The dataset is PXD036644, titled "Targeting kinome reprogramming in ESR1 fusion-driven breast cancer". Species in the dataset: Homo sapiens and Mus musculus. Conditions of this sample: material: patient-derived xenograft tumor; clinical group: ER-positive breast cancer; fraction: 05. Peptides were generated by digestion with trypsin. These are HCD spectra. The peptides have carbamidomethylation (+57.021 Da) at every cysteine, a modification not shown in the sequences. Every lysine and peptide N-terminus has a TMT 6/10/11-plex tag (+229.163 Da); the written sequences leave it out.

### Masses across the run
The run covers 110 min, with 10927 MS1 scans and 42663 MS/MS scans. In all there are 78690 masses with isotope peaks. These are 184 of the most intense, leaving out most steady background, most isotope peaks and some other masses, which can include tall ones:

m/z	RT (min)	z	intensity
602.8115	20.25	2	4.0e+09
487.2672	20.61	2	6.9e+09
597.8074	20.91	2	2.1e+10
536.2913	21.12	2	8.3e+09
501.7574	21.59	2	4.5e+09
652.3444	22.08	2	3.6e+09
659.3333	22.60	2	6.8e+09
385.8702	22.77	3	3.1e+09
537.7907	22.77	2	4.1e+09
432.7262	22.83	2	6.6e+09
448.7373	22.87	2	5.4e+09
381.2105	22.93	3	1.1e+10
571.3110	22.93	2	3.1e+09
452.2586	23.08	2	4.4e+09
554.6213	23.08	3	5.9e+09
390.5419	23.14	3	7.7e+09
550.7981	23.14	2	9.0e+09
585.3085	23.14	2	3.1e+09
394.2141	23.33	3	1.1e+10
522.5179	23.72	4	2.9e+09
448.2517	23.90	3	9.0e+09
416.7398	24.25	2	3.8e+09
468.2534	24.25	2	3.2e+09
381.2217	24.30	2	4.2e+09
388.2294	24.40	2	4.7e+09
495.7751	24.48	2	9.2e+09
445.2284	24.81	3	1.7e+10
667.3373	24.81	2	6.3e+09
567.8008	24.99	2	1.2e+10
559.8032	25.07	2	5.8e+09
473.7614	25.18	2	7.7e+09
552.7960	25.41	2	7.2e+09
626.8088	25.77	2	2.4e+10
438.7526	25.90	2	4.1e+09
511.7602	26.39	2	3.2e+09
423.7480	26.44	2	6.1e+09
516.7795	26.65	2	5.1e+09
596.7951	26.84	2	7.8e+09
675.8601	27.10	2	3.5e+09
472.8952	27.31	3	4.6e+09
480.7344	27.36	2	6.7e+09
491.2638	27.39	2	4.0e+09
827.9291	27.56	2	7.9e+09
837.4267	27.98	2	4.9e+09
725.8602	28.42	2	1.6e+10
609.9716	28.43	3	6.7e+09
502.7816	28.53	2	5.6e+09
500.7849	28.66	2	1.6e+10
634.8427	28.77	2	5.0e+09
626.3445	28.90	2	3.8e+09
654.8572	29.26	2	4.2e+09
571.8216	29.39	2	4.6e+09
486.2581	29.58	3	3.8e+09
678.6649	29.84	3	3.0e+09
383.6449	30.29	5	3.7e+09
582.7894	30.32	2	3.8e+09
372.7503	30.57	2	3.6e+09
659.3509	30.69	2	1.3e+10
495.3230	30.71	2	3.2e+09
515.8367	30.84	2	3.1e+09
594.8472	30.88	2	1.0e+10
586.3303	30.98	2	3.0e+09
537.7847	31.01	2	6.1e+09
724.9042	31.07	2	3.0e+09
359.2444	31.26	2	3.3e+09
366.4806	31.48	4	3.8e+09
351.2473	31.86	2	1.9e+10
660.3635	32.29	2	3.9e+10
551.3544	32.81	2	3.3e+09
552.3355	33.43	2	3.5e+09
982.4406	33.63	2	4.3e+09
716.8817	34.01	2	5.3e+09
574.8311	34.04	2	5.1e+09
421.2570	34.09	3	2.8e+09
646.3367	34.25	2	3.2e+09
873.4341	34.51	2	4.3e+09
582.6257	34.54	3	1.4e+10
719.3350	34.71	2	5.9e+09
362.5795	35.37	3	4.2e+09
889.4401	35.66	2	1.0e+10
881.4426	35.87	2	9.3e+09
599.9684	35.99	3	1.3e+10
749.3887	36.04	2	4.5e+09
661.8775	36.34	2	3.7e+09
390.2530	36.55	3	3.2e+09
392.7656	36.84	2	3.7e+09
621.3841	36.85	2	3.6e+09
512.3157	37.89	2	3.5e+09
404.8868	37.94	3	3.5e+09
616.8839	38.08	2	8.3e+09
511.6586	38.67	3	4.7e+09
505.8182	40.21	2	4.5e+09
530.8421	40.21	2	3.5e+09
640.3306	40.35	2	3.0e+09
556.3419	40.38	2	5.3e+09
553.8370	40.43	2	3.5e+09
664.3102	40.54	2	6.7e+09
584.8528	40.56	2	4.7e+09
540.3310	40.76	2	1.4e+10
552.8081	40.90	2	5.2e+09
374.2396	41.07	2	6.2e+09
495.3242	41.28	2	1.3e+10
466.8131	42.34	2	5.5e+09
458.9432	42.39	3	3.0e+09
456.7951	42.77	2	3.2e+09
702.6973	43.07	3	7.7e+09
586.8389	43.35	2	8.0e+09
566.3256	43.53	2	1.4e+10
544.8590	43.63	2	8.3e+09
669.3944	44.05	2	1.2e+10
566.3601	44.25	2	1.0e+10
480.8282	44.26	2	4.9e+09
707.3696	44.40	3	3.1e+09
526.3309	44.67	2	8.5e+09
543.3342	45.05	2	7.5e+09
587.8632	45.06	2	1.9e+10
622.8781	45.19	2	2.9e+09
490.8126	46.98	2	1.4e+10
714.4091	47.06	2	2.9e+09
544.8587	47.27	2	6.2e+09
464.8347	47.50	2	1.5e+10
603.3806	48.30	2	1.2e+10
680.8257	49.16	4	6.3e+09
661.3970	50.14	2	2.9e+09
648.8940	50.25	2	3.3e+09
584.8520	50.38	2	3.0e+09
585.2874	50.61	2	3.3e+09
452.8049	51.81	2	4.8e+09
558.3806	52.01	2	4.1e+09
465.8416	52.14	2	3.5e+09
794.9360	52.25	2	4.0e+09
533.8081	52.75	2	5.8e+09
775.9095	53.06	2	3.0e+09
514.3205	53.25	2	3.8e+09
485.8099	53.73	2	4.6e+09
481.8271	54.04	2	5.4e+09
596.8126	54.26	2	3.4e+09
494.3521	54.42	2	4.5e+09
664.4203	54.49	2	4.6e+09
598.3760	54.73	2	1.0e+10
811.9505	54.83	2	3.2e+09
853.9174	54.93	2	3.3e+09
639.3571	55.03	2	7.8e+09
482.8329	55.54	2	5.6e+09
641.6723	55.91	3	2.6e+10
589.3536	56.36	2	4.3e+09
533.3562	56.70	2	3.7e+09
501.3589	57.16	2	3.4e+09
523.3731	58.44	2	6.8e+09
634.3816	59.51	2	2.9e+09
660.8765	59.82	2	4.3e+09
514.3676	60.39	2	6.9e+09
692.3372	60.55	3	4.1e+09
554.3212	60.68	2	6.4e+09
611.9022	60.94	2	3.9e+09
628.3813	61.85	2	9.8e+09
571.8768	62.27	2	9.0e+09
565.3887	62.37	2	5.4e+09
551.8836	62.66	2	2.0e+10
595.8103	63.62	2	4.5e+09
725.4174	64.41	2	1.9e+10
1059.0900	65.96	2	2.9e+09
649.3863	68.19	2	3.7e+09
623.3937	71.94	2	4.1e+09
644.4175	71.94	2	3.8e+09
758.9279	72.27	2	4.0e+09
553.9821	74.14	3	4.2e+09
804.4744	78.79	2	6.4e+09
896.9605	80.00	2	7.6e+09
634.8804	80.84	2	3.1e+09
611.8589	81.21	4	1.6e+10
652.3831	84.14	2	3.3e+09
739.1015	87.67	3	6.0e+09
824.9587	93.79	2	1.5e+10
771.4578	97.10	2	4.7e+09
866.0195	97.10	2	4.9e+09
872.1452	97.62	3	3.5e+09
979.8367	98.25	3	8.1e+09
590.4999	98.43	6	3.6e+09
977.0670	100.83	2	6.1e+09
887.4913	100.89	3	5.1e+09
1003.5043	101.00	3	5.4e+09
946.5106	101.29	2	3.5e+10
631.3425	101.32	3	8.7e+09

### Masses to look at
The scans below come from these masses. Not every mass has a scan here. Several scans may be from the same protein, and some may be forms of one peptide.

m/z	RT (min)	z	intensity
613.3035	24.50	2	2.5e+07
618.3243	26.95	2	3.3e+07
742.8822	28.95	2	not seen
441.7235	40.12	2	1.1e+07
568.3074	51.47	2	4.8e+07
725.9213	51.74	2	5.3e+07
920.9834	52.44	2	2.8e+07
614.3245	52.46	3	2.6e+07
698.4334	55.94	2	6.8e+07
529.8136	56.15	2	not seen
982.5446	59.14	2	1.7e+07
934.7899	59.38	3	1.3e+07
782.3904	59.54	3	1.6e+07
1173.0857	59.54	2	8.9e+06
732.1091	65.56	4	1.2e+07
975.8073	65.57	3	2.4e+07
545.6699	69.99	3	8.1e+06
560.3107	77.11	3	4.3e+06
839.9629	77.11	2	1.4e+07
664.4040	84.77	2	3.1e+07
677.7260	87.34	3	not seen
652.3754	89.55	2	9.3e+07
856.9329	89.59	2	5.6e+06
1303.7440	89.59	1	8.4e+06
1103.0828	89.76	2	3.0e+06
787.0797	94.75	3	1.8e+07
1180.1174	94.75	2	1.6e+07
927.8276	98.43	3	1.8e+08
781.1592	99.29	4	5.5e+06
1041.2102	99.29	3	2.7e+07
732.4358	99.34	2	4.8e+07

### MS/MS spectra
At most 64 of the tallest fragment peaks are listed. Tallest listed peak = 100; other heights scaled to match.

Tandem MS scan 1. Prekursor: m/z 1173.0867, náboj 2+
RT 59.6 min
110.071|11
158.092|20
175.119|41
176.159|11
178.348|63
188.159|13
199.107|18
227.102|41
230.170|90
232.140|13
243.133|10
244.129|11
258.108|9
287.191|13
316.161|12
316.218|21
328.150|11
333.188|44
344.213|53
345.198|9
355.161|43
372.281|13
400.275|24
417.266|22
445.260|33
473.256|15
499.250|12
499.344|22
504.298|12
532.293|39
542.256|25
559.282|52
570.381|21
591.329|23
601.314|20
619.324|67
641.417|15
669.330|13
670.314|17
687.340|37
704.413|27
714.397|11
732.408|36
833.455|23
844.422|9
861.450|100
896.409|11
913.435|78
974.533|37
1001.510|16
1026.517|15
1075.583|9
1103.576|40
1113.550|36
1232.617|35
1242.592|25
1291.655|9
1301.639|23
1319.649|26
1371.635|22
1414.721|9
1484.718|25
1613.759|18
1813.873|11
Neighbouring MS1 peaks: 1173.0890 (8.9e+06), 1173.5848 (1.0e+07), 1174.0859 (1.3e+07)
Possible sequences:
#1 NTSSLELEESLPEQPETGR (confidence 99%)
Protein: Rab11 family-interacting protein 1 (RAB11FIP1, Q6WKZ4)
Fragment annotation:
861.450	b6
230.170	whole tag
913.435	y8
619.324	b4
344.213	b1
559.282	y5
333.188	y3
355.161	internal-PEQ
227.102	internal-PE
175.119	y1
1103.576	b8
532.293	b3
687.340	y6
974.533	b7
732.408	b5
1113.550	y10
1232.617	b9
445.260	b2
704.413	a5
1319.649	b10
542.256	y5-NH3
1484.718	y13
1242.592	y11
591.329	a4
1301.639	b10-H2O
833.455	a6
417.266	a2
1371.635	y12
316.218	a1
601.314	b4-H2O
158.092	y1-NH3
199.107	internal-PE-CO
1613.759	y14
670.314	y6-NH3
1026.517	y9
669.330	y6-H2O
232.140	y2
504.298	a3
316.161	y3-NH3
896.409	y8-NH3
328.150	internal-PET
1813.873	y16
714.397	b5-H2O
243.133	internal-LE
1291.655	a10
844.422	b6-NH3
258.108	internal-EQ
1414.721	b11-H2O
1075.583	a8

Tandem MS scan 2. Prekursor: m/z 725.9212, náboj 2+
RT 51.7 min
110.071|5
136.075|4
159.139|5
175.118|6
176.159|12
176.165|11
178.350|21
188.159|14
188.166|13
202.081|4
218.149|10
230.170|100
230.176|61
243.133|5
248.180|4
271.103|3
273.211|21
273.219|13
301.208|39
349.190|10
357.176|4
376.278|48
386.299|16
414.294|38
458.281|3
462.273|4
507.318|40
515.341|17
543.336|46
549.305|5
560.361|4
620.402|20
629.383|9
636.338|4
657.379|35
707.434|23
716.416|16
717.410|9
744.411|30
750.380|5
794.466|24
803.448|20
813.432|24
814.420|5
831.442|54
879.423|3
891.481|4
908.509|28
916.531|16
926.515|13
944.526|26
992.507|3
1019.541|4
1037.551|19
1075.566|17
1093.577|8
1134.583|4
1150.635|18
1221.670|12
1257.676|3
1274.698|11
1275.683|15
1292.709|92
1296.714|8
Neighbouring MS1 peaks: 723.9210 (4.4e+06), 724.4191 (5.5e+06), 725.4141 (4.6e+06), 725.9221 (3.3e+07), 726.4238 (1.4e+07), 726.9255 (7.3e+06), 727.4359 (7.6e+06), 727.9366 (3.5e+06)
Possible sequences:
#1 ALENSSLMK (confidence 65%)
#2 ALENSSIMK (confidence 35%)
Mass alone cannot separate the I and L versions.
Protein: Proline dehydrogenase 1, mitochondrial (PRODH, O43272)
Fragment annotation, taking the likeliest candidate:
230.170	whole tag
831.442	b6
376.278	y1
543.336	b3
507.318	y2
301.208	b1
414.294	b2
657.379	b4
744.411	b5
908.509	y6
944.526	b7
794.466	y5
813.432	b6-H2O
707.434	y4
273.211	a1
620.402	y3
803.448	a6
1037.551	y7
1150.635	y8
1075.566	b8
515.341	a3
916.531	a7
386.299	a2
716.416	a5
926.515	b7-H2O
717.410	prec-NH3++
629.383	a4
243.133	internal-LE
814.420	b6-NH3
1019.541	y7-H2O
357.176	internal-LEN
202.081	internal-NS
891.481	y6-NH3

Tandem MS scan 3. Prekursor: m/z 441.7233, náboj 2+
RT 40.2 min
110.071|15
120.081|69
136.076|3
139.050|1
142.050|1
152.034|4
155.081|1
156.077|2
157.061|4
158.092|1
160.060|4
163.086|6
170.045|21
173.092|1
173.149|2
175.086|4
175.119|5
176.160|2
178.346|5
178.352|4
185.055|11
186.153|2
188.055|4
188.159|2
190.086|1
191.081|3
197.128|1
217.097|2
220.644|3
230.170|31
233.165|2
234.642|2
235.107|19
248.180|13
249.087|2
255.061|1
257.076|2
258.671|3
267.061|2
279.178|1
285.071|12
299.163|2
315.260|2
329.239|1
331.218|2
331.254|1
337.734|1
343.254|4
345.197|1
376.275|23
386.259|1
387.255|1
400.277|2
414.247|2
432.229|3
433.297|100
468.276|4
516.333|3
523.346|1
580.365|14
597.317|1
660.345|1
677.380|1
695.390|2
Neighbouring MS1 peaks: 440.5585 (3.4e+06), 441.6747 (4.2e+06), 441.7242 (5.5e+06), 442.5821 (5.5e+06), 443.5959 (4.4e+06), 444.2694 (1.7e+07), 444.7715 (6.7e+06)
Possible sequences: unknown

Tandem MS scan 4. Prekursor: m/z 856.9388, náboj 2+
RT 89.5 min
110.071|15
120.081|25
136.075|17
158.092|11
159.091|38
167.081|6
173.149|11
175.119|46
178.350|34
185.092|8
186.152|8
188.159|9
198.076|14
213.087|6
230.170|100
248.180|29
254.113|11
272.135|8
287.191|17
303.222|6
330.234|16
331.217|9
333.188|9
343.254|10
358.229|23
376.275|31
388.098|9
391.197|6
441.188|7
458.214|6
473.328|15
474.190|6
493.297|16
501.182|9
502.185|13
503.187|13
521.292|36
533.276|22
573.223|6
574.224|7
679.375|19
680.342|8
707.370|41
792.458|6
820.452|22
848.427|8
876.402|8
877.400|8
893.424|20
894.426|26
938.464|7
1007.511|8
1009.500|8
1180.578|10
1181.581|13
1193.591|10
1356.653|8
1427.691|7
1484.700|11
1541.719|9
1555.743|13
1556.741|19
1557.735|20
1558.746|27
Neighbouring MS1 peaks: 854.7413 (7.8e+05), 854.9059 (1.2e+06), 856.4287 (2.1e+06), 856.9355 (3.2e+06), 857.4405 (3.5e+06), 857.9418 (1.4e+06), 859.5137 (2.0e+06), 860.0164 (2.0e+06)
Possible sequences:
#1 GAYWIPSSFWNR (confidence 90%)
Protein: Stabilin-1 (Stab1, Q8R4Y4, Mus musculus)
Fragment annotation:
230.170	whole tag
175.119	y1
707.370	b4
159.091	Imm-W
521.292	b3
120.081	Imm-F
358.229	b2
820.452	b5
893.424	y7
679.375	a4
287.191	b1
136.075	Imm-Y
493.297	a3
330.234	a2
158.092	y1-NH3
877.400	y7-NH3 isotope
272.135	y2-NH3
876.402	y7-NH3
848.427	prec-NH3++
458.214	y3-NH3
792.458	a5

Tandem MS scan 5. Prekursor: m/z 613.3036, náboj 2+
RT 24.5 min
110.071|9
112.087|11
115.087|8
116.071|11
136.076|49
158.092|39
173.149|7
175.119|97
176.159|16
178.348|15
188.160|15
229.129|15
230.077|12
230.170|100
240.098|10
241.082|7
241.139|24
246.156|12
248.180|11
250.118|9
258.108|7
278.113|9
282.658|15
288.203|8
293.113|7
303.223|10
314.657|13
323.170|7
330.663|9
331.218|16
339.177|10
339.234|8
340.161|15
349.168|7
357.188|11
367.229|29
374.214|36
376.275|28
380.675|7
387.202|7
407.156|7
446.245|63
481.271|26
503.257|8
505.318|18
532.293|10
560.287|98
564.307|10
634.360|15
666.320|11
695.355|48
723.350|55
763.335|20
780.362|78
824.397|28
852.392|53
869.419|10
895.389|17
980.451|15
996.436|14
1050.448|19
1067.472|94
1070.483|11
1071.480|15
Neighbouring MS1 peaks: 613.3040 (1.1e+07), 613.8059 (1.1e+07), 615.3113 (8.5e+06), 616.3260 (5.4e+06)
Possible sequences:
#1 TM[+15.9949]STGQEAR (confidence 95%)
Protein: Predicted gene 44596 (Gm44596, A0A0N4SVA0, Mus musculus)
Fragment annotation:
230.170	whole tag
560.287	y5
175.119	y1
723.350	b5
695.355	a5
158.092	y1-NH3
895.389	y8
331.218	b1
980.451	b7
229.129	y2-NH3
246.156	y2
357.188	y3-H2O
112.087	Imm-R-NH3
303.223	a1
503.257	y4

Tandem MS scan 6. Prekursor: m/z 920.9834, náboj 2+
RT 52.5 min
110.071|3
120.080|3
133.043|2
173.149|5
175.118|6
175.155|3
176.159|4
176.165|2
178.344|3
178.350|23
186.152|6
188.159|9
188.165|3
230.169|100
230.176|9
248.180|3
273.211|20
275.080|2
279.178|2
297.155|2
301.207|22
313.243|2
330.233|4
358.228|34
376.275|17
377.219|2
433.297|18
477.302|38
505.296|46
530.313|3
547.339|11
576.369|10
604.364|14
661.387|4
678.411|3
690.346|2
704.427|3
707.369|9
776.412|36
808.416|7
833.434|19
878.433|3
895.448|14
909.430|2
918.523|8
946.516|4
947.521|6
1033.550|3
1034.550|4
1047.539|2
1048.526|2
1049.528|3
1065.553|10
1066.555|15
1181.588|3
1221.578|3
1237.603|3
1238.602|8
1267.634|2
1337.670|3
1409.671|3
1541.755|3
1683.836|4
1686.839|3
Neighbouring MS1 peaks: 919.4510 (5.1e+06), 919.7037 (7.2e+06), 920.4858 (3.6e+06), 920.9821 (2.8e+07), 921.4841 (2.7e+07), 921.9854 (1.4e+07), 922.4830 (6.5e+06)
Possible sequences:
#1 AGFVGDGISTCNGK (confidence 99%)
Protein: Stabilin-1 (Stab1, Q8R4Y4, Mus musculus)
Fragment annotation:
230.169	whole tag
505.296	b3
477.302	a3
776.412	b6
358.228	b2
301.207	b1
273.211	a1
833.434	b7
433.297	y2
376.275	y1
604.364	b4
895.448	y6
547.339	y3
1065.553	y8
576.369	a4
707.369	y4
918.523	a8
808.416	y5
330.233	a2
661.387	b5
946.516	b8
1237.603	y10
120.080	Imm-F
1049.528	y8-NH3 isotope
530.313	y3-NH3
1033.550	b9
1048.526	y8-NH3
133.043	Imm-C(cam)
275.080	internal-CN
690.346	y4-NH3
1047.539	y8-H2O

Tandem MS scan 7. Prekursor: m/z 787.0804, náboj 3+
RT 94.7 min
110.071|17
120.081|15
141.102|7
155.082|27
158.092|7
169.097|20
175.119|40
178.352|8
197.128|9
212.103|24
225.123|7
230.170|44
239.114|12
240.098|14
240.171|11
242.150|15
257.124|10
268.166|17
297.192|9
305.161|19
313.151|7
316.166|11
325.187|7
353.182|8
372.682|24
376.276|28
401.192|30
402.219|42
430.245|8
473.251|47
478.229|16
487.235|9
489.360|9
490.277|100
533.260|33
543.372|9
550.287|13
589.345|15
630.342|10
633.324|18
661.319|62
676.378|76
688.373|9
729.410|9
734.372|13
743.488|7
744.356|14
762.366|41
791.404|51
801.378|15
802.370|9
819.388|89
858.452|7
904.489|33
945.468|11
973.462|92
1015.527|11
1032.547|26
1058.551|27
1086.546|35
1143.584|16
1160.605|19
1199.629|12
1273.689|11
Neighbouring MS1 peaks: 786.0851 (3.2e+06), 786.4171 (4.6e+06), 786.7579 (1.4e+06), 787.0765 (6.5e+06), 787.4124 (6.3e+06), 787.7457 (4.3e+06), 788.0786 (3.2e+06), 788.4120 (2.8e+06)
Possible sequences:
#1 GDMQTGPGLLQQLDSVPAFR (confidence 99%)
Protein: Stabilin-1 (Stab1, Q8R4Y4, Mus musculus)
Fragment annotation:
490.277	y4
973.462	b8
819.388	b6
676.378	y6
661.319	b4
791.404	y7
473.251	y4-NH3
230.170	whole tag
402.219	b2
762.366	b5
175.119	y1
1086.546	b9
904.489	y8
533.260	b3
155.082	internal-GP
1058.551	a9
1032.547	y9
212.103	internal-GPG
169.097	internal-PA
305.161	y2-NH3
1160.605	y10
633.324	a4
268.166	internal-PGL
1143.584	y10-NH3
589.345	y5
801.378	b6-H2O
242.150	internal-LQ
120.081	Imm-F
744.356	b5-H2O
734.372	a5
1199.629	b10
945.468	a8
1273.689	y11
1015.527	y9-NH3
316.166	internal-PAF
257.124	internal-QQ
197.128	internal-VP
158.092	y1-NH3
141.102	internal-PA-CO
313.151	internal-TGPG
325.187	internal-GPGL

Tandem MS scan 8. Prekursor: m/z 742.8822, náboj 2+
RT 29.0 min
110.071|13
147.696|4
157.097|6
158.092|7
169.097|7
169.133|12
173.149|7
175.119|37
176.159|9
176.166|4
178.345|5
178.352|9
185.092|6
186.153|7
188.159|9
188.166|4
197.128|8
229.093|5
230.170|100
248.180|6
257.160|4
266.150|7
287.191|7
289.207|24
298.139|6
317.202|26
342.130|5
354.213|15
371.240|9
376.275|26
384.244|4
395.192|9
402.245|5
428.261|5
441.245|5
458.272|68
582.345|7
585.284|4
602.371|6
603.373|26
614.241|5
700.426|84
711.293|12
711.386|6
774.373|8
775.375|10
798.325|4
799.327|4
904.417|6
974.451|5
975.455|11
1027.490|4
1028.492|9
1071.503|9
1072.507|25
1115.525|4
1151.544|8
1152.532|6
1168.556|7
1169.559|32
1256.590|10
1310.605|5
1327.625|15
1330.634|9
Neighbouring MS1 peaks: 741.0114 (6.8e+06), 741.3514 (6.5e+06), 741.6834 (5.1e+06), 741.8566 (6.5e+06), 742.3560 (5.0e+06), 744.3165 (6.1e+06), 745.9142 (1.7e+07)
Possible sequences:
#1 SPPAENSDSPVR (confidence 99%)
Protein: Supervillin (Svil, Q8K4L3, Mus musculus)
Fragment annotation:
230.170	whole tag
458.272	y4
175.119	y1
317.202	b1
289.207	a1
354.213	y3-NH3
1071.503	y10
371.240	y3
395.192	internal-PPAE
774.373	y7
582.345	b4
266.150	internal-PPA
1168.556	y11
158.092	y1-NH3
711.386	b5
298.139	internal-PAE
441.245	y4-NH3
974.451	y9
614.241	internal-PAENSD
1027.490	b8
257.160	y2-NH3

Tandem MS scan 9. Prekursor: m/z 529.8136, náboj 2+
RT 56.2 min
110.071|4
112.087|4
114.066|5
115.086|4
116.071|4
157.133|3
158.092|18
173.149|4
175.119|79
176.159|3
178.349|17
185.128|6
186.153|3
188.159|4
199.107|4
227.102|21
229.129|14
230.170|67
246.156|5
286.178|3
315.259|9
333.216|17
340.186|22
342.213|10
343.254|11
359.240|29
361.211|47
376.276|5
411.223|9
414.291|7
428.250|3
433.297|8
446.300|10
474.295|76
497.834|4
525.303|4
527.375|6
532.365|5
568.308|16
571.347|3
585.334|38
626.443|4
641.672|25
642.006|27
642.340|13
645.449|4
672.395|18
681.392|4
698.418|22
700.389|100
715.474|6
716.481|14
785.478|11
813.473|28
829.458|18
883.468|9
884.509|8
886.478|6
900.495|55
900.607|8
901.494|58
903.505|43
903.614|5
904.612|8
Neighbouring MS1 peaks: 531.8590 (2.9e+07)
Possible sequences:
#1 MLPELAR (confidence 99%)
Protein: Stabilin-1 (Stab1, Q8R4Y4, Mus musculus)
Fragment annotation:
700.389	b4
175.119	y1
474.295	b2
230.170	whole tag
361.211	b1
585.334	y5
359.240	y3
813.473	b5
340.186	internal-LPE
698.418	y6
227.102	internal-PE
672.395	a4
158.092	y1-NH3
333.216	a1
568.308	y5-NH3
229.129	y2-NH3
785.478	a5
446.300	a2
342.213	y3-NH3
411.223	internal-PELA
884.509	b6
185.128	internal-LA
246.156	y2
681.392	y6-NH3
112.087	Imm-R-NH3
199.107	internal-PE-CO
157.133	internal-LA-CO
571.347	b3

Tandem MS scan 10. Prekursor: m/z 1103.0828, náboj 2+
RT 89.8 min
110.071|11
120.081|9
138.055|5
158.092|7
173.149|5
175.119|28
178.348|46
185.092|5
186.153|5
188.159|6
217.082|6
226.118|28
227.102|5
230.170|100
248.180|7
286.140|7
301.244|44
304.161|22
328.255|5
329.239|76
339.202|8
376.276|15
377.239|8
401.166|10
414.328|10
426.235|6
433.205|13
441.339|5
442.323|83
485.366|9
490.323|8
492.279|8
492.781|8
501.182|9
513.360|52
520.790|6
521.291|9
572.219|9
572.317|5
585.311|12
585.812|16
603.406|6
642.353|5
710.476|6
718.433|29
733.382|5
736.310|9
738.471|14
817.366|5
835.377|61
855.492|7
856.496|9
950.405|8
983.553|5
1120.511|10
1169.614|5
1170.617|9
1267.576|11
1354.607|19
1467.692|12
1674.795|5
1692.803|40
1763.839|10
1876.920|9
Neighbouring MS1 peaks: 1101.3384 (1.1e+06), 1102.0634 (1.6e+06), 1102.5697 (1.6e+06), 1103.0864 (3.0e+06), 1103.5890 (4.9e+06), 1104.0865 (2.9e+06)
Possible sequences:
#1 VLAPQISFGLDVSSEEER (confidence 99%)
Protein: Ribosyldihydronicotinamide dehydrogenase [quinone] (Nqo2, Q9JI75, Mus musculus)
Fragment annotation:
230.170	whole tag
442.323	b2
329.239	b1
835.377	y7
513.360	b3
301.244	a1
1692.803	y15
226.118	internal-PQ
175.119	y1
304.161	y2
1354.607	y12
738.471	b5
433.205	y3
1467.692	y13
1267.576	y11
1763.839	y16
1120.511	y10
414.328	a2
1876.920	y17
120.081	Imm-F
736.310	y6
485.366	a3
339.202	internal-PQI
950.405	y8
286.140	internal-GLD
158.092	y1-NH3
710.476	a5
426.235	internal-PQIS
217.082	internal-SE
1674.795	y15-H2O
817.366	y7-H2O
Likely also present: FLLDHQGELFPSTDAQGV (2+, m/z 1102.06): b2 490.323, b3 603.406, b4 718.433, b5 855.492, b6 983.553, b8 1169.614

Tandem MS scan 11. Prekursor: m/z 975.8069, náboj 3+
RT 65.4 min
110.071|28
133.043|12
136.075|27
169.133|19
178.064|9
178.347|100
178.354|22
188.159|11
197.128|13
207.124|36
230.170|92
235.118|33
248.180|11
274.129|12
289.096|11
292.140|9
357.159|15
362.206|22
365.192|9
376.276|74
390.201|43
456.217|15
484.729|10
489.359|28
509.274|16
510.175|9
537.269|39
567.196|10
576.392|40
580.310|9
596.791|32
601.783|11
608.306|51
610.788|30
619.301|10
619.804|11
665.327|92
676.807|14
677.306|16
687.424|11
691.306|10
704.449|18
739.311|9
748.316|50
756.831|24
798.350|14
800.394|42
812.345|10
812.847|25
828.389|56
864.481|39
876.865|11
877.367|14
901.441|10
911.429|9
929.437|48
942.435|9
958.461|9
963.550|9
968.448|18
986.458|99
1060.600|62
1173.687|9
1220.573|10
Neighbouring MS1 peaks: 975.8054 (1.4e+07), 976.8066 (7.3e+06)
Possible sequences:
#1 CFAGYTGPHCDQELPVCQSLK (confidence 99%)
Protein: Stabilin-1 (Stab1, Q8R4Y4, Mus musculus)
Fragment annotation:
986.458	b7
665.327	b4
230.170	whole tag
376.276	y1
1060.600	y7
828.389	b5
608.306	b3
748.316	b11++
929.437	b6
390.201	b1
800.394	a5
576.392	y3
537.269	b2
864.481	y5
207.124	internal-PH-CO
235.118	internal-PH
610.788	b9++
489.359	y2
110.071	Imm-H
136.075	Imm-Y
362.206	a1
169.133	internal-PV-CO
704.449	y4
968.448	b7-H2O
509.274	a2
357.159	internal-PVC
877.367	b13++ isotope
197.128	internal-PV
133.043	Imm-C(cam)
289.096	internal-CQ
876.865	b13++
601.783	b9-H2O++
687.424	y4-NH3
901.441	a6
1220.573	b9
812.345	b12++
739.311	b11-H2O++
292.140	internal-GPH
510.175	internal-PHCD
911.429	b6-H2O
1173.687	y8
963.550	y6
580.310	a3
958.461	a7

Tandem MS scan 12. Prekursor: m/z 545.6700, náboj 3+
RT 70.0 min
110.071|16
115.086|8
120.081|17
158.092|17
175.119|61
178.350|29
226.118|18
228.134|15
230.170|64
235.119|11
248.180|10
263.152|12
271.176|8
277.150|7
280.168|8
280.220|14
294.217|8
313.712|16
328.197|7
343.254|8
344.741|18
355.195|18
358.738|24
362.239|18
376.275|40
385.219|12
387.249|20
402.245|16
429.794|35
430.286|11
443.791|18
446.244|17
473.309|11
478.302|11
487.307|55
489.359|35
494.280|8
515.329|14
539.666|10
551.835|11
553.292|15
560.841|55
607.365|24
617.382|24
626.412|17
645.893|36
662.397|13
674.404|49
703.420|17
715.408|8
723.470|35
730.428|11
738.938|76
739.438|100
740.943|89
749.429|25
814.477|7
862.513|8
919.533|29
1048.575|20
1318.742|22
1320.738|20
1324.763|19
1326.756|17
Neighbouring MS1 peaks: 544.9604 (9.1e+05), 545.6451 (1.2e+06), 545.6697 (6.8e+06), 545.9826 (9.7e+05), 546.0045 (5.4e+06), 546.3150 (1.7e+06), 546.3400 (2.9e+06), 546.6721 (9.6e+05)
Possible sequences:
#1 KEGLSFLGGLR (confidence 99%)
Protein: Rab11 family-interacting protein 1 (RAB11FIP1, Q6WKZ4)
Fragment annotation:
230.170	whole tag
175.119	y1
560.841	b6++
487.307	b5++
674.404	b9++
645.893	b8++
919.533	y9
749.429	y7
617.382	b7++
358.738	b2++
1048.575	y10
387.249	b3++
443.791	b4++
158.092	y1-NH3
120.081	Imm-F
402.245	y4
228.134	internal-LGG
515.329	y5
662.397	y6
385.219	y4-NH3
551.835	b6-H2O++
478.302	b5-H2O++
539.666	prec-H2O+++
294.217	b1++
271.176	y2-NH3
862.513	y8
328.197	y3-NH3

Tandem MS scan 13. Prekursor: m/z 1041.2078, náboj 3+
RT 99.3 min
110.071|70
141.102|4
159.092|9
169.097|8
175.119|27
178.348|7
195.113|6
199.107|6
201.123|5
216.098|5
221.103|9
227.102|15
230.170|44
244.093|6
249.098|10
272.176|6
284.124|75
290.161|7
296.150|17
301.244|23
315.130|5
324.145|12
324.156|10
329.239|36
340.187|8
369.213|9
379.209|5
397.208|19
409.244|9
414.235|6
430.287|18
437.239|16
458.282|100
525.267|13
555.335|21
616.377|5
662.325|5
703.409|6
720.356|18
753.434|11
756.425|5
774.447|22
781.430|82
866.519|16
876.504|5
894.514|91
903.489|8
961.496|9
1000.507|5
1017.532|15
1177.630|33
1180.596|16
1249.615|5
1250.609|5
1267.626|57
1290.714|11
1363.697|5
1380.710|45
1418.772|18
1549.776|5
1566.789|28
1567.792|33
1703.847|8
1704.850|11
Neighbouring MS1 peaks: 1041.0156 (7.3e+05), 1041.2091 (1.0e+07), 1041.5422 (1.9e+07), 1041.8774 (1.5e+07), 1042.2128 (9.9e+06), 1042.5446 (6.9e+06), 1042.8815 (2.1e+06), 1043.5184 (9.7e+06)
Possible sequences:
#1 VEPPELPADLQHWISYNEASSQLLR (confidence 99%)
Protein: Protein THEM6 (THEM6, Q8WUY1)
Fragment annotation:
458.282	b2
894.514	b6
781.430	b5
284.124	internal-PAD
110.071	Imm-H
1267.626	y11
1380.710	y12
230.170	whole tag
329.239	b1
1567.792	y13 isotope
1177.630	b9
1566.789	y13
175.119	y1
301.244	a1
774.447	y7
555.335	b3
397.208	internal-LPAD
1418.772	b11
430.287	a2
296.150	internal-HW-CO
1180.596	y10
437.239	internal-PPEL
866.519	a6
227.102	internal-EP
1017.532	y9
525.267	internal-PADLQ
324.145	internal-HW
753.434	a5
1704.850	y14 isotope
1290.714	b10
324.156	internal-EPP
159.092	Imm-W
169.097	internal-PA
1703.847	y14
340.187	internal-PEL
903.489	y8
703.409	y6
244.093	internal-NE
199.107	internal-EP-CO
195.113	internal-PP
616.377	y5
201.123	internal-IS
379.209	internal-LQH
1250.609	y11-NH3
1249.615	y11-H2O
1000.507	y9-NH3
315.130	internal-NEA
662.325	internal-PADLQH
216.098	internal-SQ
1549.776	y13-NH3
876.504	b6-H2O
141.102	internal-PA-CO

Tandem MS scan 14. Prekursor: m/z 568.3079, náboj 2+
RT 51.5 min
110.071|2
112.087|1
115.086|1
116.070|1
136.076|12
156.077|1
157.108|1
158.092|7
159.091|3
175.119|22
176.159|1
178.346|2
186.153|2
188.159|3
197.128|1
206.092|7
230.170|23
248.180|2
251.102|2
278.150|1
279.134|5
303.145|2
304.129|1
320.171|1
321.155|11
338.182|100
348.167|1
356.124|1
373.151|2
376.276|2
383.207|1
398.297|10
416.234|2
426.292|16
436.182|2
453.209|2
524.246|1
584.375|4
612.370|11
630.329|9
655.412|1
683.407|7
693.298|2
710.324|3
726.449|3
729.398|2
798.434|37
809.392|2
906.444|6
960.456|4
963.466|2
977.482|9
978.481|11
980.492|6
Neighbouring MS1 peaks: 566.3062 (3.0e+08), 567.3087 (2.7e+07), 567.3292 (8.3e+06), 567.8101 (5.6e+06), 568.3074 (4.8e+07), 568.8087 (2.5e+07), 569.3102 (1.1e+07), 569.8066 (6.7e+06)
Possible sequences:
#1 PVWADYR (confidence 99%)
Protein: Small ribosomal subunit protein mS40 (MRPS18B, Q9Y676)
Fragment annotation:
338.182	y2
798.434	b5
230.170	whole tag
175.119	y1
426.292	b2
136.076	Imm-Y
321.155	y2-NH3
612.370	b3
398.297	a2
683.407	b4
158.092	y1-NH3
584.375	a3
159.091	Imm-W
710.324	y5
373.151	internal-WAD
809.392	y6
693.298	y5-NH3
453.209	y3
436.182	y3-NH3
112.087	Imm-R-NH3
655.412	a4
320.171	y2-H2O
524.246	y4
157.108	y1-H2O

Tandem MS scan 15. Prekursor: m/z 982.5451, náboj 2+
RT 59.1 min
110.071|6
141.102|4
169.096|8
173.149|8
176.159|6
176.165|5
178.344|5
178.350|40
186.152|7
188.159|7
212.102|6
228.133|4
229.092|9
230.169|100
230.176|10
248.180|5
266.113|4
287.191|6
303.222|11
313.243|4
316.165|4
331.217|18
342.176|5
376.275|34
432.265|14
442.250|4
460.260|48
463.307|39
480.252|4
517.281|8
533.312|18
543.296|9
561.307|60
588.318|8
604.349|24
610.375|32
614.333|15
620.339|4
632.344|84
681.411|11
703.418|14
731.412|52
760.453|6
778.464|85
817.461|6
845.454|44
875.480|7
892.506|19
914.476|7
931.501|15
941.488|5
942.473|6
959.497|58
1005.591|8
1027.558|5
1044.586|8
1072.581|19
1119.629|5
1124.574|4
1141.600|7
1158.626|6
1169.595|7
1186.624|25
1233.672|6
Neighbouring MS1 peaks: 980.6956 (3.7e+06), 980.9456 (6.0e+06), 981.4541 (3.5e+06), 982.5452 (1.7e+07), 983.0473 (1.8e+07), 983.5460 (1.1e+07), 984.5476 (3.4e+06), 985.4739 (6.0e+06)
Possible sequences:
#1 TETAVNNLNPAFSK (confidence 99%)
Protein: Copine-2 (Cpne2, P59108, Mus musculus)
Fragment annotation:
230.169	whole tag
778.464	y5
632.344	b4
561.307	b3
959.497	b7
731.412	b5
460.260	b2
845.454	b6
463.307	y2
376.275	y1
610.375	y3
1186.624	b9
604.349	a4
892.506	y6
1072.581	b8
533.312	a3
331.217	b1
931.501	a7
614.333	b4-H2O
432.265	a2
703.418	a5
303.222	a1
681.411	y4
229.092	internal-NN
543.296	b3-H2O
1005.591	y7
169.096	internal-PA
1044.586	a8
875.480	y6-NH3
1169.595	b9-NH3
942.473	b7-NH3
1158.626	a9
1233.672	y9
212.102	internal-NP
817.461	a6
760.453	y5-H2O
941.488	b7-H2O
1119.629	y8
342.176	internal-NNL
442.250	b2-H2O
316.165	internal-PAF
228.133	internal-NL
141.102	internal-PA-CO

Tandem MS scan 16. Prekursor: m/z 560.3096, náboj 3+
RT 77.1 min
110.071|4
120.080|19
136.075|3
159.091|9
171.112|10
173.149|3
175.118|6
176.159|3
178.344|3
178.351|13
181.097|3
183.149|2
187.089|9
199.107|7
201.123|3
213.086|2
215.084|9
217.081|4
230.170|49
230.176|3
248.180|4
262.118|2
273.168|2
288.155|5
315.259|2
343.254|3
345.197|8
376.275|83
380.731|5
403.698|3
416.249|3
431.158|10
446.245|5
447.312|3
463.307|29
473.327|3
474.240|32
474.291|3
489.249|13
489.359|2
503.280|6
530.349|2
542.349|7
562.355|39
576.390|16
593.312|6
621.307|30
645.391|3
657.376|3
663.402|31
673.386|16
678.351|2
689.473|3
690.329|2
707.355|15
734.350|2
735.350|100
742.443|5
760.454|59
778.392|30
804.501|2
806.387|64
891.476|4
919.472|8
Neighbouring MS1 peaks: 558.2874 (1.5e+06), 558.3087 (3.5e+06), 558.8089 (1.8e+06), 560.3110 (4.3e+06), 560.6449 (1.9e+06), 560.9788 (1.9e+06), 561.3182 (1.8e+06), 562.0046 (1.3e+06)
Possible sequences:
#1 DEFNALPTWK (confidence 99%)
Protein: Supervillin (Svil, Q8K4L3, Mus musculus)
Fragment annotation:
735.350	b4
376.275	y1
806.387	b5
760.454	y4
230.170	whole tag
562.355	y2
474.240	b2
663.402	y3
621.307	b3
778.392	a5
120.080	Imm-F
707.355	a4
171.112	internal-PT-CO
159.091	Imm-W
919.472	b6
345.197	b1
199.107	internal-PT
593.312	a3
446.245	a2
742.443	y4-H2O
380.731	y4++
891.476	a6
645.391	y3-H2O
181.097	internal-PT-H2O
262.118	internal-FN
273.168	y2-NH3++

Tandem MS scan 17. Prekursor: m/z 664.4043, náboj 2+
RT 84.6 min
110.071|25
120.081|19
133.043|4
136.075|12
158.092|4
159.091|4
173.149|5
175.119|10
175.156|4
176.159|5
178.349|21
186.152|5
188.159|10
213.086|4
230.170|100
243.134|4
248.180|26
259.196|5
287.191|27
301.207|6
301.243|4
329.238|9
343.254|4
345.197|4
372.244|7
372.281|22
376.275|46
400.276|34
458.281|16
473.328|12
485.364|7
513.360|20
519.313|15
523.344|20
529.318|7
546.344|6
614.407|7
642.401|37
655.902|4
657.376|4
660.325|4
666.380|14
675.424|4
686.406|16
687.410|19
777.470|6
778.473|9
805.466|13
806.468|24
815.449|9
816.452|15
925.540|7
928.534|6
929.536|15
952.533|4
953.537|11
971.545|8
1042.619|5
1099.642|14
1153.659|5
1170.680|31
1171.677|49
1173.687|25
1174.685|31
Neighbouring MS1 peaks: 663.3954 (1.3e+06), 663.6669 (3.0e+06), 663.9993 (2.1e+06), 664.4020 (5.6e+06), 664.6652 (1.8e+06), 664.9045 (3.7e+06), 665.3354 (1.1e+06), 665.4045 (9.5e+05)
Possible sequences:
#1 GLLEYFK (confidence 99%)
Protein: Atlastin-3 (ATL3, Q6DD88) (or a close relative)
Fragment annotation:
230.170	whole tag
376.275	y1
642.401	b4
400.276	b2
287.191	b1
372.281	a2
513.360	b3
523.344	y2
120.081	Imm-F
686.406	y3
805.466	b5
136.075	Imm-Y
815.449	y4
614.407	a4
485.364	a3
777.470	a5
928.534	y5
259.196	a1
952.533	b6

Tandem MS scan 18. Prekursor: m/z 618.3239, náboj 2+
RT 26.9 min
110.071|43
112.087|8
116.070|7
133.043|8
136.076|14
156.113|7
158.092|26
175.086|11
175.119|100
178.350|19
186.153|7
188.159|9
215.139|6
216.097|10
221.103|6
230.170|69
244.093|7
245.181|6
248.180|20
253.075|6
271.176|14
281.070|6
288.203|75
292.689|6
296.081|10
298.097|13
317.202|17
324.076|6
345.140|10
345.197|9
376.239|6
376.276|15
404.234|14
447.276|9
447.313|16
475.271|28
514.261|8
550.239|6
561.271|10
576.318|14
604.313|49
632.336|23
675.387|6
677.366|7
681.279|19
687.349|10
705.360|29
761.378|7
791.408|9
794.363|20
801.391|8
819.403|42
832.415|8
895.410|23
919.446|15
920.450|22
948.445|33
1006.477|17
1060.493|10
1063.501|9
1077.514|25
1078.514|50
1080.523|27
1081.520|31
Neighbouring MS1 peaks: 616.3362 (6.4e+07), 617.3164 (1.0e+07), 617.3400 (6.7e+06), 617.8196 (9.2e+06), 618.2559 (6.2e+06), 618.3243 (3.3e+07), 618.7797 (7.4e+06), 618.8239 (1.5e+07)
Possible sequences:
#1 SSAETNELR (confidence 99%)
Protein: NEDD4-binding protein 1 (N4BP1, O75113)
Fragment annotation:
175.119	y1
288.203	y2
230.170	whole tag
604.313	b4
819.403	b6
948.445	b7
705.360	b5
475.271	b3
158.092	y1-NH3
632.336	y5
920.450	a7
317.202	b1
919.446	y8
271.176	y2-NH3
576.318	a4
404.234	b2
687.349	b5-H2O
345.140	internal-ETN
216.097	internal-TN
791.408	a6
447.276	a3
514.261	y4-NH3
832.415	y7
112.087	Imm-R-NH3
801.391	b6-H2O
677.366	a5
244.093	internal-NE
761.378	y6
376.239	a2

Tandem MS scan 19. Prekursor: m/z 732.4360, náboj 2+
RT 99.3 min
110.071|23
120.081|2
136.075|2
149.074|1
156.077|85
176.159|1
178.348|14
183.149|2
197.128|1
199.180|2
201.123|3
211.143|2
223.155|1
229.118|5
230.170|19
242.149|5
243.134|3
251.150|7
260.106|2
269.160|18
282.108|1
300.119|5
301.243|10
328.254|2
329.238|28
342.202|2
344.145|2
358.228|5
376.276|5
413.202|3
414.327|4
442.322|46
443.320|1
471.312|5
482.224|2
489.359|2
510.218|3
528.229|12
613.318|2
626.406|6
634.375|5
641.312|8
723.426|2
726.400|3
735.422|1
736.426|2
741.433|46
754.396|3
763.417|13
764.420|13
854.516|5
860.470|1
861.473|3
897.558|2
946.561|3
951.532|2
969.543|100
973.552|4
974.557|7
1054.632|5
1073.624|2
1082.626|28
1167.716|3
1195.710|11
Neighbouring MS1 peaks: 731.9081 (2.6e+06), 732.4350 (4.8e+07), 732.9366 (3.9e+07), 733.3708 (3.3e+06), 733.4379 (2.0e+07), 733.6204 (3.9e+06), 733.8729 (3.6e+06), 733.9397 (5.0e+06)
Possible sequences:
#1 VLPSDLDLLLH (confidence 99%)
Protein: Protein THEM6 (THEM6, Q8WUY1)
Fragment annotation:
969.543	b7
156.077	y1
442.322	b2
741.433	b5
329.238	b1
1082.626	b8
110.071	Imm-H
230.170	whole tag
269.160	y2
528.229	internal-PSDLD
1195.710	b9
301.243	a1
641.312	internal-PSDLDL
251.150	y2-H2O
626.406	b4
854.516	b6
229.118	internal-DL
300.119	internal-PSD
1054.632	a8
414.327	a2
413.202	internal-LPSD
1167.716	a9
201.123	internal-DL-CO
344.145	internal-DLD
183.149	internal-LP-CO
342.202	internal-LDL
211.143	internal-LP
951.532	b7-H2O
282.108	internal-PSD-H2O

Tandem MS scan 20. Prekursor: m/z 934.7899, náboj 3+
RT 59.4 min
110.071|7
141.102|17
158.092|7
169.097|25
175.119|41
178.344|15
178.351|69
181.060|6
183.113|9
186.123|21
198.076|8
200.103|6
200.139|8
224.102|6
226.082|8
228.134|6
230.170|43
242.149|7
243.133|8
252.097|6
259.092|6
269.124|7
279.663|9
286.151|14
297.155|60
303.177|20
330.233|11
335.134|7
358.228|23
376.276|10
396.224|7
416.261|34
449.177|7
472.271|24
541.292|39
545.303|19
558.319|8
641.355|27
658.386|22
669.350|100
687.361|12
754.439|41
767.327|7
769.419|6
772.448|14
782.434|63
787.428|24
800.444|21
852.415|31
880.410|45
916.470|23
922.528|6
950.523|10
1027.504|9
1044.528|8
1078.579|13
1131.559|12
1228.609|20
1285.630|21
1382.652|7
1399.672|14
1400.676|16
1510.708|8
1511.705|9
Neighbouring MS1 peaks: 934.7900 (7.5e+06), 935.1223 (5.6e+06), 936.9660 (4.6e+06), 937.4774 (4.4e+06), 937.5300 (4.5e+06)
Possible sequences:
#1 QNS[+79.9663]QLPAQVQNGPSQEELEIQR (confidence 99%)
Protein: Protein enabled homolog (ENAH, Q8N8S7)
Fragment annotation:
669.350	b4-H3PO4
782.434	b5-H3PO4
297.155	internal-PAQ
880.410	b5
230.170	whole tag
175.119	y1
541.292	b3-H3PO4
416.261	y3
852.415	a5
641.355	y5-NH3
169.097	internal-PA
787.428	y6
472.271	b2
358.228	b1
916.470	y7
658.386	y5
1285.630	y11
303.177	y2
1228.609	y10
545.303	y4
141.102	internal-PA-CO
1400.676	y12 isotope
286.151	y2-NH3
1399.672	y12
1078.579	b8-H3PO4
1131.559	y9
330.233	a1
950.523	b7-H3PO4
1027.504	y8-NH3
1511.705	y13-NH3 isotope
200.139	internal-QV-CO
1510.708	y13-NH3
243.133	internal-EL
1044.528	y8
1382.652	y12-NH3
269.124	internal-NGP
767.327	b4
396.224	internal-PAQV
242.149	internal-QL
158.092	y1-NH3
259.092	internal-EE
769.419	y6-H2O
228.134	internal-QV
200.103	internal-AQ

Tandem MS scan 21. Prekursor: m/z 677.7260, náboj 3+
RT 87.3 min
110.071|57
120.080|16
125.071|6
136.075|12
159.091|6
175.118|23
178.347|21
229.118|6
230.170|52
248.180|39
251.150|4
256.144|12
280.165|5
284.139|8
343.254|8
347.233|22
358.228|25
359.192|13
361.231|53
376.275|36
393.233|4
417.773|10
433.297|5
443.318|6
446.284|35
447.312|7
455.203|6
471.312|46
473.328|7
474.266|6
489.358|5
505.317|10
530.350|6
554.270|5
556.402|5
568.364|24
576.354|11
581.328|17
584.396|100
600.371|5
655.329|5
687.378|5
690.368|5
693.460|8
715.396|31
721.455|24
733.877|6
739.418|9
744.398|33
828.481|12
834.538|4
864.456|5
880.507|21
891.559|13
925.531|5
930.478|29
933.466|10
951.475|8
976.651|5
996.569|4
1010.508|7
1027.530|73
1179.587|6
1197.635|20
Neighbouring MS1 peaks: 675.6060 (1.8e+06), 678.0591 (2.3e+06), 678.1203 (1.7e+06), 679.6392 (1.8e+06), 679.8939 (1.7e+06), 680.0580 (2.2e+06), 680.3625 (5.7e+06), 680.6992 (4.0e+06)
Possible sequences:
#1 QILHLGLPWGNVAVER (confidence 99%)
Protein: Bridge-like lipid transfer protein family member 2 (BLTP2, Q14667)
Fragment annotation:
584.396	b3
1027.530	y9
110.071	Imm-H
361.231	b4++
230.170	whole tag
471.312	b2
446.284	b6++
744.398	y7
930.478	y8
358.228	b1
721.455	b4
175.118	y1
1197.635	y11
891.559	b6
256.144	internal-PW-CO
417.773	b5++
693.460	a4
284.139	internal-PW
1010.508	y9-NH3
474.266	y4
159.091	Imm-W
443.318	a2
229.118	internal-VE
455.203	internal-PWGN
687.378	y6
554.270	internal-PWGNV
556.402	a3
251.150	internal-LH
834.538	b5

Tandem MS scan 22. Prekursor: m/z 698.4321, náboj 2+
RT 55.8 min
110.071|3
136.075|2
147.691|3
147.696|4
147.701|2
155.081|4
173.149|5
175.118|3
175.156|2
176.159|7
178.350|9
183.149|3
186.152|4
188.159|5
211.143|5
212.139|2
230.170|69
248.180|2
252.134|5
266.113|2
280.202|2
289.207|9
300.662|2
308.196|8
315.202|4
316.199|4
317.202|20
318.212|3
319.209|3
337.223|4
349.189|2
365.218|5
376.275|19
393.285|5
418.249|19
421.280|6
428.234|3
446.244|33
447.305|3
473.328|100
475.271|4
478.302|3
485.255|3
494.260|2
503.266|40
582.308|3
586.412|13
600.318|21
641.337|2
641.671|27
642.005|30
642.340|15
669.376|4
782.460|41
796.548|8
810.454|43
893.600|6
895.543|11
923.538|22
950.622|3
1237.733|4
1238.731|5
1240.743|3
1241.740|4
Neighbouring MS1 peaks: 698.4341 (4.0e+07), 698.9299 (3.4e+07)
Possible sequences:
#1 SEGPPLLPK (confidence 99%)
Protein: Rab11 family-interacting protein 1 (RAB11FIP1, Q6WKZ4)
Fragment annotation:
473.328	y2
230.170	whole tag
810.454	b6
782.460	a6
503.266	b3
446.244	b2
923.538	b7
600.318	b4
317.202	b1
376.275	y1
418.249	a2
586.412	y3
895.543	a7
289.207	a1
796.548	y5
308.196	internal-PPL
421.280	internal-PPLL
893.600	y6
252.134	internal-GPP
211.143	internal-PL
365.218	internal-GPPL
155.081	internal-GP
475.271	a3
183.149	internal-PL-CO
582.308	b4-H2O
950.622	y7
447.305	y6++
428.234	b2-H2O
485.255	b3-H2O

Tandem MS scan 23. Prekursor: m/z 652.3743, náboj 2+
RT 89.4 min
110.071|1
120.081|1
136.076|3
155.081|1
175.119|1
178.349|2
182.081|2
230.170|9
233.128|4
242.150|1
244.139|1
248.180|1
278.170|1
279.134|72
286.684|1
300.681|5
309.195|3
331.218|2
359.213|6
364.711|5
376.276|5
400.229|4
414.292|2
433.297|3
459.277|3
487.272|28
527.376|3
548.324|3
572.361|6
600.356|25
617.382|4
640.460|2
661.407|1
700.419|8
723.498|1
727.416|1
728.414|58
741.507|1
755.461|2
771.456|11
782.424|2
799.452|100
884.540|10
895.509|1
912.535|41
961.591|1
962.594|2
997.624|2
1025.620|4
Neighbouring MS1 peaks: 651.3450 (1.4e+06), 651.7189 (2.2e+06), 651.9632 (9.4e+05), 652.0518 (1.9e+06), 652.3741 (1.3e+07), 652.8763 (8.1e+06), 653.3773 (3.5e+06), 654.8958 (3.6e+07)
Possible sequences:
#1 EQLQALIPY (confidence 99%)
Protein: Atlastin-3 (ATL3, Q6DD88)
Fragment annotation:
799.452	b5
279.134	y2
728.414	b4
912.535	b6
487.272	b2
600.356	b3
771.456	a5
884.540	a6
230.170	whole tag
700.419	a4
359.213	b1
572.361	a3
1025.620	b7
136.076	Imm-Y
459.277	a2
997.624	a7
182.081	y1
782.424	b5-NH3
331.218	a1
895.509	b6-NH3
242.150	internal-QL

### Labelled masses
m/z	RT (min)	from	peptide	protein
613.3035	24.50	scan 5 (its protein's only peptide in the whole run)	TM[+15.9949]STGQEAR	Predicted gene 44596 (A0A0N4SVA0) (rests on one peptide)
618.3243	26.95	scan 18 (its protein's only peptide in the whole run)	SSAETNELR	N4BP1 (rests on one peptide)
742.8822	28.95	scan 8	SPPAENSDSPVR	Svil
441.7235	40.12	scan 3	unknown	-
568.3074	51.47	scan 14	PVWADYR	MRPS18B
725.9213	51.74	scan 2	ALENSSLMK (I or L uncertain)	PRODH
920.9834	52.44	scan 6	AGFVGDGISTCNGK	Stab1
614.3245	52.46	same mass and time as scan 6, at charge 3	AGFVGDGISTCNGK	Stab1
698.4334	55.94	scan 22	SEGPPLLPK	RAB11FIP1
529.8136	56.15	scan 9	MLPELAR	Stab1
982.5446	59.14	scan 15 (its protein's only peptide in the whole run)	TETAVNNLNPAFSK	Cpne2 (rests on one peptide)
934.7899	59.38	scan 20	QNS[+79.9663]QLPAQVQNGPSQEELEIQR	ENAH
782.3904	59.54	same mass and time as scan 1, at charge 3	NTSSLELEESLPEQPETGR	RAB11FIP1
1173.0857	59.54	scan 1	NTSSLELEESLPEQPETGR	RAB11FIP1
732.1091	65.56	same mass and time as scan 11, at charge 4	CFAGYTGPHCDQELPVCQSLK	Stab1
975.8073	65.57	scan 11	CFAGYTGPHCDQELPVCQSLK	Stab1
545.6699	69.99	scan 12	KEGLSFLGGLR	RAB11FIP1
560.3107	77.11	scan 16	DEFNALPTWK	Svil
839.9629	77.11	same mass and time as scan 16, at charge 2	DEFNALPTWK	Svil
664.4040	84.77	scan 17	GLLEYFK	ATL3 (or a close relative)
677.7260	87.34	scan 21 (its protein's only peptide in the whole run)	QILHLGLPWGNVAVER	BLTP2 (rests on one peptide)
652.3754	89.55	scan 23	EQLQALIPY	ATL3
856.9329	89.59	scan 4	GAYWIPSSFWNR	Stab1
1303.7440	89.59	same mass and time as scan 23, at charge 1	EQLQALIPY	ATL3
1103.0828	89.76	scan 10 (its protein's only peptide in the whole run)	VLAPQISFGLDVSSEEER	Nqo2 (rests on one peptide)
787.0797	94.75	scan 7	GDMQTGPGLLQQLDSVPAFR	Stab1
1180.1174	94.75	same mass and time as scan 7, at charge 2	GDMQTGPGLLQQLDSVPAFR	Stab1
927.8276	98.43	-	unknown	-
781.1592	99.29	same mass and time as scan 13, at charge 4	VEPPELPADLQHWISYNEASSQLLR	THEM6
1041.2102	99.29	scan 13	VEPPELPADLQHWISYNEASSQLLR	THEM6
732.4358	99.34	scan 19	VLPSDLDLLLH	THEM6

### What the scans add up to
- Scans 1, 12 and 22: 3 peptides of Rab11 family-interacting protein 1 (RAB11FIP1, Q6WKZ4). These scans cover residues 296-306, 625-633 and 683-701 of its 1283 residues.
- Scans 4, 6, 7, 9 and 11: 5 peptides of Stabilin-1 (Stab1, Q8R4Y4, Mus musculus). These scans cover residues 184-204, 1048-1054, 1124-1143, 1928-1939 and 2311-2324 of its 2571 residues.
- Scans 8 and 16: 2 peptides of Supervillin (Svil, Q8K4L3, Mus musculus). These scans cover residues 869-880 and 2150-2159 of its 2170 residues.
- Scans 13 and 19: 2 peptides of Protein THEM6 (THEM6, Q8WUY1). These scans cover residues 54-64 and 172-196 of its 208 residues.
- Scans 17 and 23: 2 peptides of Atlastin-3 (ATL3, Q6DD88). These scans cover residues 291-299 and 320-326 of its 541 residues. 1 of the peptides could also come from a close relative.